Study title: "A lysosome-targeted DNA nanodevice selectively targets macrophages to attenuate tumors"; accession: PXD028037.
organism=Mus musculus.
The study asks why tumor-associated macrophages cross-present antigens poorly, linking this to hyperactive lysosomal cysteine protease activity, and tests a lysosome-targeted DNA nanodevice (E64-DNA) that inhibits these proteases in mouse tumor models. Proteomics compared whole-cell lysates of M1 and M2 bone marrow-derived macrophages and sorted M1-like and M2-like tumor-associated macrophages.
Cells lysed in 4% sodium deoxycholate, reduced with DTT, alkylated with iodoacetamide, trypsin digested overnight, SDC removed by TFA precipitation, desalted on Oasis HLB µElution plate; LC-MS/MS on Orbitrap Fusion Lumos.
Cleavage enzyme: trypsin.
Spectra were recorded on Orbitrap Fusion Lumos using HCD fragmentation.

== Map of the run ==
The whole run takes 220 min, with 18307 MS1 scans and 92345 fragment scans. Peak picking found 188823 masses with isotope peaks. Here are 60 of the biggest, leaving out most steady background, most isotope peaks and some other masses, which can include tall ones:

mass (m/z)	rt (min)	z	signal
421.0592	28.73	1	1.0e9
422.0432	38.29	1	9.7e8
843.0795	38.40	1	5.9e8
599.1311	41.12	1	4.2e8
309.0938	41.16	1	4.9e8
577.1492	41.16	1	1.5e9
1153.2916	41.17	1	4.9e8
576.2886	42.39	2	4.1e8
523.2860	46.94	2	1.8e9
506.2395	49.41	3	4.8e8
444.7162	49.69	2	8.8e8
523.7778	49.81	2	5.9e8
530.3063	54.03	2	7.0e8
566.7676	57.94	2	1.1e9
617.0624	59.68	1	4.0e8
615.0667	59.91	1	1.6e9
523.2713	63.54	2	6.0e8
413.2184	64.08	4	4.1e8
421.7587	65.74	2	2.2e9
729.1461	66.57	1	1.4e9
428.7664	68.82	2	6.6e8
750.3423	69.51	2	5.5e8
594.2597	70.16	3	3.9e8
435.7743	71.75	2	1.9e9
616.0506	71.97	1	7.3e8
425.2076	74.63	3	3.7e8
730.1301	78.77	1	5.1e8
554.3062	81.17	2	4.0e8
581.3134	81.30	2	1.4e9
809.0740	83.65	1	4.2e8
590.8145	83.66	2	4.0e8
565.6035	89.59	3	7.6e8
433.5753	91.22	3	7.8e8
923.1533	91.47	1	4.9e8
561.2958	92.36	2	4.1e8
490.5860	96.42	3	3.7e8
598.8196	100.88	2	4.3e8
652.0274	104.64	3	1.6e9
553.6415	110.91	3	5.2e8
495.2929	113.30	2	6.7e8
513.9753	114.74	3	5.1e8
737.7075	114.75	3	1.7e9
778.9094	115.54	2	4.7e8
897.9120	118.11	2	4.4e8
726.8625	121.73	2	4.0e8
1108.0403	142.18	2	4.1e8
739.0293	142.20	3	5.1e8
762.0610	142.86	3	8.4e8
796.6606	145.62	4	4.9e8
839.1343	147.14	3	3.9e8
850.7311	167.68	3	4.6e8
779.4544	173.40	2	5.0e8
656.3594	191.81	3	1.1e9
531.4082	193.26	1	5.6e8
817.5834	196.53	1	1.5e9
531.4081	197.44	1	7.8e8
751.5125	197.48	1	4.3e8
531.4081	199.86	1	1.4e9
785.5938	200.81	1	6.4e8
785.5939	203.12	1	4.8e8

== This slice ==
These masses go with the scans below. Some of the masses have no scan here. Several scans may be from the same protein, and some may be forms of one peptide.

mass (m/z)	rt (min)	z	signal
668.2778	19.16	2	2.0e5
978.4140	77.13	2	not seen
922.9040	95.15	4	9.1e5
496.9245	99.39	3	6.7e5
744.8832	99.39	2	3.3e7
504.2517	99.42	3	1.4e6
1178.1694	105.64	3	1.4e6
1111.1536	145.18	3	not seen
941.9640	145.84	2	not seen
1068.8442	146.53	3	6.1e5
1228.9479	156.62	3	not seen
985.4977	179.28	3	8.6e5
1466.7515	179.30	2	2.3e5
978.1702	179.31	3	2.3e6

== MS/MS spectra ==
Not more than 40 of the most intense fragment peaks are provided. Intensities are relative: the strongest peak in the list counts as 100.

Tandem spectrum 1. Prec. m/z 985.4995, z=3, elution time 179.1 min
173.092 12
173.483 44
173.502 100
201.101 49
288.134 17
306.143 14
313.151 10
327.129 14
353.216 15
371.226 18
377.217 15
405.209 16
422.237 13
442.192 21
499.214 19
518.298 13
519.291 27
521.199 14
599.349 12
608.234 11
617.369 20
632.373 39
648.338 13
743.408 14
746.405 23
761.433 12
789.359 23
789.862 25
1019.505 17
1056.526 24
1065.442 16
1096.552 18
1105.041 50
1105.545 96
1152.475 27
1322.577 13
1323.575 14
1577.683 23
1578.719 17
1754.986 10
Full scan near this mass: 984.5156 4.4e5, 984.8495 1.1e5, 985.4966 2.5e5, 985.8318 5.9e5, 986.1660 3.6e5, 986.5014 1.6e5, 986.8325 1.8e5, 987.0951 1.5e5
Ions assigned:
173.092: y2
442.192: y5
499.214: y6
1065.442: y11
1152.475: y12
1322.577: y14
1577.683: y17
306.143: b3
405.209: b4
518.298: b5
617.369: b6
746.405: b7
327.129: y4-H2O
288.134: b3-H2O
599.349: b6-H2O
377.217: a4
313.151: internal PSAG
371.226: internal SAVL
422.237: internal PPLN
519.291: internal PPPLN
632.373: internal PPPLNL
1323.575: y14 M+1
Best match: FSAVLVEPPPLNLPSAGLSSQELSGPGDGP with a sodium ion in place of a proton (+21.982 Da); the site is not settled [40%]; alternatively something unlisted [60%]

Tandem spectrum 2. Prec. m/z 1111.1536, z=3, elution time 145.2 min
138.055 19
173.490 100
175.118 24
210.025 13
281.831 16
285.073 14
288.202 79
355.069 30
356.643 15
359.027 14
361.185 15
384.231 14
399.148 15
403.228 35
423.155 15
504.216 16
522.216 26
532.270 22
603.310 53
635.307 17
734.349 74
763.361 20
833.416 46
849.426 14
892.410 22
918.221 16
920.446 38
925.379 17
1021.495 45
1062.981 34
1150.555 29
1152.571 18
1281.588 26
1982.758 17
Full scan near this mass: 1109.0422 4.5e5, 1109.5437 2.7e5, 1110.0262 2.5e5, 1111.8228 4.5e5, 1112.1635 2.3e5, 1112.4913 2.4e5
Ions assigned:
175.118: y1
288.202: y2
403.228: y3
532.270: y4
603.310: y5
734.349: y6
833.416: y7
920.446: y8
1021.495: y9
1150.555: y10
1281.588: y11
522.216: b5
635.307: b6
763.361: b7
892.410: b8
504.216: b5-H2O
Best match: VSGYDIQEIDGTEEGEQAEMETSVMAEDIR [99%]

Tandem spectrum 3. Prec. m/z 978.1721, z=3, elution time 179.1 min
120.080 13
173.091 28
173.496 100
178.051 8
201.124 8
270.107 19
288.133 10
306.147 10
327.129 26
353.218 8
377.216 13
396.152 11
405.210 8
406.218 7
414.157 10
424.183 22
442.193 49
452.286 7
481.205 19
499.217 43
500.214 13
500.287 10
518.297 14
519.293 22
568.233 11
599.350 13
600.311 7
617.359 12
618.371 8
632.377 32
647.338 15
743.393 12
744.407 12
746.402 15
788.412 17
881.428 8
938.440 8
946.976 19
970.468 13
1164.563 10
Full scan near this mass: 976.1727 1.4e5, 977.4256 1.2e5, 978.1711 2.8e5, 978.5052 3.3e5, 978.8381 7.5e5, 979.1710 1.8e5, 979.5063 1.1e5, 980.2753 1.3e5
Ions assigned:
173.091: y2
442.193: y5
499.217: y6
306.147: b3
405.210: b4
518.297: b5
617.359: b6
746.402: b7
270.107: y3-H2O
327.129: y4-H2O
424.183: y5-H2O
481.205: y6-H2O
568.233: y7-H2O
288.133: b3-H2O
500.287: b5-H2O
599.350: b6-H2O
377.216: a4
201.124: internal LS
519.293: internal PPPLN
632.377: internal PPPLNL
120.080: imm(F)
Best match: FSAVLVEPPPLNLPSAGLSSQELSGPGDGP [90%]

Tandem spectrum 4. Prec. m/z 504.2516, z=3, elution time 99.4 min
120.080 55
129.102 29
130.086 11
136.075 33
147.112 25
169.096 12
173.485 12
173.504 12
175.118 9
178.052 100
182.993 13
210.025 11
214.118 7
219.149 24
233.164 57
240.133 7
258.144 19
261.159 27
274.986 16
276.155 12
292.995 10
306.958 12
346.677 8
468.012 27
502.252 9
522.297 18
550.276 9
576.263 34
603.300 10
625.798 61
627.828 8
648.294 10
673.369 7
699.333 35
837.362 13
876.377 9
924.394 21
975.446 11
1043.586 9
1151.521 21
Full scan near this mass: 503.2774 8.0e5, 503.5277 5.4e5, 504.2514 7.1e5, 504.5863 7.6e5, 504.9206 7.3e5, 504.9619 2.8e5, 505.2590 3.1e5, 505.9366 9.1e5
Ions assigned:
147.112: y1
276.155: y2
502.252: y4
603.300: y5
837.362: y7
924.394: y8
1151.521: y11
576.263: y11^2
625.798: y12^2
699.333: y13^2
261.159: b2
129.102: y1-H2O
130.086: y1-NH3
258.144: y2-H2O
233.164: a2
214.118: internal VGG
120.080: imm(F)
Best match: IFVGGLSPDTPEEK plus a sodium ion in place of a proton (+21.982 Da), site not determined [90%]

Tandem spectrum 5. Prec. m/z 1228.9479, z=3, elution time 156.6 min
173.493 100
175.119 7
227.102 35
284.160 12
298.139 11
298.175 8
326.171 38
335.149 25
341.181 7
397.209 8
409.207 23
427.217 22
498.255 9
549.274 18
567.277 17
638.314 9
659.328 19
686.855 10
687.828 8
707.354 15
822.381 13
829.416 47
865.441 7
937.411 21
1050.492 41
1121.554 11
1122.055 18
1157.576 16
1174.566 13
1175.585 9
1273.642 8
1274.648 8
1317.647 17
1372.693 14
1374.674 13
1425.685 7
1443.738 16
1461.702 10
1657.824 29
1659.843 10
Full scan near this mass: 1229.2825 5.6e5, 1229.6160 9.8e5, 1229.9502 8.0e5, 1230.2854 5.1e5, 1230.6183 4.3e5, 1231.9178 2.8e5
Ions assigned:
175.119: y1
335.149: y2
549.274: y4
707.354: y6
822.381: y7
937.411: y8
1050.492: y9
1317.647: y12
659.328: y12^2
1374.674: y13
1461.702: y14
1657.824: y16
829.416: y16^2
1121.554: y22^2
1174.566: b13
1273.642: b14
1372.693: b15
1443.738: b16
227.102: internal PE
284.160: internal PVS
298.139: internal APE
326.171: internal PEV
341.181: internal PVSG
397.209: internal VAPE
427.217: internal PEVT
1122.055: y22^2 M+1
1274.648: b14 M+1
Best match: LASPSGSTSSGLEVVAPEVTSAPVSGPGILDDSATIC(cam)R [90%]

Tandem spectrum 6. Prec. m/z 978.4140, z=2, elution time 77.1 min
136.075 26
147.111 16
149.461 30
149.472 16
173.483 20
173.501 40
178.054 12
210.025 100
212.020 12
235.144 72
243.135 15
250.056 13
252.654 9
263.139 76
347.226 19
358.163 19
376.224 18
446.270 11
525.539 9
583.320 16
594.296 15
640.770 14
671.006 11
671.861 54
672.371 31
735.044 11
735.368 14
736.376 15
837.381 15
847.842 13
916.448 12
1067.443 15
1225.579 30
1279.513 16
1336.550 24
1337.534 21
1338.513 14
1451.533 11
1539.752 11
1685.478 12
Ions assigned:
147.111: y1
347.226: y3
594.296: y5
837.381: y7
1067.443: y9
1279.513: y11
1336.550: y12
1451.533: y13
263.139: b2
376.224: b3
235.144: a2
358.163: internal LED
136.075: imm(Y)
Best match: YVLEDGPDDDENSC(cam)SLK [99%]

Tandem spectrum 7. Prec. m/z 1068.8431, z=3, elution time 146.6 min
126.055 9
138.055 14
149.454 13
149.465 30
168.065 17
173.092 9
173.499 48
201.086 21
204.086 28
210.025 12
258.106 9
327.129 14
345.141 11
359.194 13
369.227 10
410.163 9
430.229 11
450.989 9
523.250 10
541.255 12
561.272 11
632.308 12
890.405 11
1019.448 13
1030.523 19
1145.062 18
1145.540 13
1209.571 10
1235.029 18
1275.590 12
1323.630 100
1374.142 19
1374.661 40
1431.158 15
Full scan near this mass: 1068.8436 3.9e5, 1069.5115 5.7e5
Ions assigned:
561.272: y6
632.308: y7
890.405: y9
1019.448: y10
1145.062: y21^2
1209.571: y22^2
1323.630: y24^2
1374.142: y25^2
201.086: b2
258.106: b3
345.141: b4
327.129: b4-H2O
541.255: b6-H2O
173.092: a2
359.194: internal GSIT
Best match: AEGSITPMETEGLLRDQMLLEEEAGGGQSR [90%]

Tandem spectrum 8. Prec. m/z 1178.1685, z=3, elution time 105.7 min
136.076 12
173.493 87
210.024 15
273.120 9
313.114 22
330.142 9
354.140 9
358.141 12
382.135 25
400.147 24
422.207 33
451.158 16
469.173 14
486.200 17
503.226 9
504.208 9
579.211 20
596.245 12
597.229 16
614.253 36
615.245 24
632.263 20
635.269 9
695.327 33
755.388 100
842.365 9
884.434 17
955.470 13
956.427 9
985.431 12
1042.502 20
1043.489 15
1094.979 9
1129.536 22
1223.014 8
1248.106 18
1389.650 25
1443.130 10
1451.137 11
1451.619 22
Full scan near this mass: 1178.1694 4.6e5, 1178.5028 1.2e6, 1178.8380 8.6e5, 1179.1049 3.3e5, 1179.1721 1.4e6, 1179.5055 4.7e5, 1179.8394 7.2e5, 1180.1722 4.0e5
Ions assigned:
422.207: y4
755.388: y7
884.434: y8
955.470: y9
1042.502: y10
1129.536: y11
1389.650: y13
695.327: y13^2
1223.014: y23^2
1451.137: y27^2
273.120: b3
330.142: b4
504.208: b6
632.263: b7
313.114: b4-NH3
400.147: b5-NH3
486.200: b6-H2O
614.253: b7-H2O
615.245: b7-NH3
635.269: internal PYSSAE
136.076: imm(Y)
Best match: QGSGSSQPMEVQEGYGFGSDDPYSSAEPHVSGMK [90%]

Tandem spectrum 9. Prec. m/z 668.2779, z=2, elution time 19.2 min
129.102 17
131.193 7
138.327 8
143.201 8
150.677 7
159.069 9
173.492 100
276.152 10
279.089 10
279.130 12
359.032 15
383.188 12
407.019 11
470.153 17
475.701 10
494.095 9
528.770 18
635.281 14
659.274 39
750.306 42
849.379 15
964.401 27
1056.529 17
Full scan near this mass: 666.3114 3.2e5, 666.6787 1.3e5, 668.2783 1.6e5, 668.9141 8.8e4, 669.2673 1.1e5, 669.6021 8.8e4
Ions assigned:
276.152: y2
635.281: y5
750.306: y6
849.379: y7
964.401: y8
129.102: y1-H2O
470.153: b4-NH3
659.274: prec-H2O^2
Best match: QNEDVDC(cam)AQEK [99%]

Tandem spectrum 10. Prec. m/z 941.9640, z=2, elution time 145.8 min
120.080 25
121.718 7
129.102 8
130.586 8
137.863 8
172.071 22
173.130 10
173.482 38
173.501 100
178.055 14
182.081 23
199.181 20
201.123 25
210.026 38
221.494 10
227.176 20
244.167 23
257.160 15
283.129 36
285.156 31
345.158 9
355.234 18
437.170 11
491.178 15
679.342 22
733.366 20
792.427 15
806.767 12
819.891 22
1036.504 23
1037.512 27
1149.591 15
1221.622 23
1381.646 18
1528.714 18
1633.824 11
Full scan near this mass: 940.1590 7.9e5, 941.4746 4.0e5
Ions assigned: no ion series assigned
Best match: not identified

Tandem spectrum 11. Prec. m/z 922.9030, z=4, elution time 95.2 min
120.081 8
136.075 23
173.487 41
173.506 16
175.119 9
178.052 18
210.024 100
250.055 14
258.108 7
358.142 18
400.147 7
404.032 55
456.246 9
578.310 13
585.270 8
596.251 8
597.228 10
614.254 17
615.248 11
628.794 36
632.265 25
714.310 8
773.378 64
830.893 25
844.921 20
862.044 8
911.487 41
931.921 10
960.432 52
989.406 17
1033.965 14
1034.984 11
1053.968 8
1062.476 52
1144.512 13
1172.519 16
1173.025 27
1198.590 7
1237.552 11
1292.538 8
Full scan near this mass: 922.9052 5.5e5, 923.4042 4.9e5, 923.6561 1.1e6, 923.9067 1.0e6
Compared with scan 8, this peptide measures about 156.10 Da heavier. The peaks in common include scan 8's b7. Moved by the same mass, divided by the ion's charge: that scan's y4 to 578.310 (y5 here), y7 to 911.487 (y8 here), y10 to 1198.590 (y11 here), y13^2 to 773.378 (y14^2 here).
Ions assigned:
175.119: y1
578.310: y5
911.487: y8
456.246: y8^2
1198.590: y11
773.378: y14^2
830.893: y15^2
931.921: y17^2
960.432: y18^2
1033.965: y19^2
1062.476: y20^2
1172.519: y22^2
632.265: b7
989.406: b10
1053.968: y20-NH3^2
400.147: b5-NH3
614.254: b7-H2O
258.108: internal QE
358.142: internal PME
585.270: internal PMEVQ
714.310: internal PMEVQE
120.081: imm(F)
136.075: imm(Y)
1173.025: y22^2 M+1
Best match: QGSGSSQPMEVQEGYGFGSDDPYSSAEPHVSGMKR [90%]

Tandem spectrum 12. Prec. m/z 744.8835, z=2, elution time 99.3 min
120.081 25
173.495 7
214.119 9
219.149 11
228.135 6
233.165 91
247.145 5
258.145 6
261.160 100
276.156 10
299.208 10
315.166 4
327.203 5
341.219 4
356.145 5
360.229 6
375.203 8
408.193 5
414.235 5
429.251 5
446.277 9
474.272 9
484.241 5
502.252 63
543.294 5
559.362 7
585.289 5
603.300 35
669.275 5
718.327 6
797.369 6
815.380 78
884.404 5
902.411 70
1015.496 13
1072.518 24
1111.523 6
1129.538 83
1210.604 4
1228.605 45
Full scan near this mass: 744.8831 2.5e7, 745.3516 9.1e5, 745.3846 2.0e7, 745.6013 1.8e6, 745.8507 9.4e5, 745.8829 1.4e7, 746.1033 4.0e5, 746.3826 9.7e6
Relative to scan 4, the neutral mass is about 21.98 Da lighter. Recurring here: scan 4's b2, y2, y4 and y5. Shifted by that mass: scan 4's y7 to 815.380, y8 to 902.411, y11 to 1129.538.
Ions assigned:
276.156: y2
502.252: y4
603.300: y5
718.327: y6
815.380: y7
408.193: y7^2
902.411: y8
1015.496: y9
1072.518: y10
1129.538: y11
1228.605: y12
261.160: b2
360.229: b3
474.272: b5
258.145: y2-H2O
484.241: y4-H2O
585.289: y5-H2O
797.369: y7-H2O
884.404: y8-H2O
1111.523: y11-H2O
1210.604: y12-H2O
233.165: a2
446.277: a5
214.119: internal VGG
219.149: internal FV-CO
228.135: internal GGL
247.145: internal FV
315.166: internal GGLS
327.203: internal VGGL
356.145: internal PEE
669.275: internal PDTPEE
120.081: imm(F)
Best match: IFVGGLSPDTPEEK [99%]

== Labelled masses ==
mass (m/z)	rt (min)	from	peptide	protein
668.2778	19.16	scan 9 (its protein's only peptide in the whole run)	QNEDVDC(cam)AQEK	Cnot8 (rests on one peptide)
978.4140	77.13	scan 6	YVLEDGPDDDENSC(cam)SLK	Tbce
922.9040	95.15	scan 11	QGSGSSQPMEVQEGYGFGSDDPYSSAEPHVSGMKR	Trim28
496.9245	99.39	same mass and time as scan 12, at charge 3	IFVGGLSPDTPEEK	Hnrnpd
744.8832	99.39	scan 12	IFVGGLSPDTPEEK	Hnrnpd
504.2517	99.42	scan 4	IFVGGLSPDTPEEK plus a sodium ion in place of a proton (+21.982 Da), site not determined	Hnrnpd
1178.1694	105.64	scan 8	QGSGSSQPMEVQEGYGFGSDDPYSSAEPHVSGMK	Trim28
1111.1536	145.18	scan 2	VSGYDIQEIDGTEEGEQAEMETSVMAEDIR	Apobr
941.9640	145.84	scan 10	not assigned	-
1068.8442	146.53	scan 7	AEGSITPMETEGLLRDQMLLEEEAGGGQSR	Apobr
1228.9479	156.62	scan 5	LASPSGSTSSGLEVVAPEVTSAPVSGPGILDDSATIC(cam)R	Trim28
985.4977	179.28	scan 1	FSAVLVEPPPLNLPSAGLSSQELSGPGDGP with a sodium ion in place of a proton (+21.982 Da) (unlocalised) (only a guess)	Trim28, if the peptide is right
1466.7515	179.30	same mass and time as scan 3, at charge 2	FSAVLVEPPPLNLPSAGLSSQELSGPGDGP	Trim28
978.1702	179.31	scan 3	FSAVLVEPPPLNLPSAGLSSQELSGPGDGP	Trim28

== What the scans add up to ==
- Scans 2 and 7: 2 peptides of Apolipoprotein B receptor (Apobr, Q8VBT6). These scans cover residues 703-732 and 746-775 of its 942 residues.
- Scans 3, 5, 8 and 11: 4 peptides of Transcription intermediary factor 1-beta (Trim28, Q62318). These scans cover residues 436-470, 592-629 and 805-834 of its 834 residues. Scan 1 may belong here too.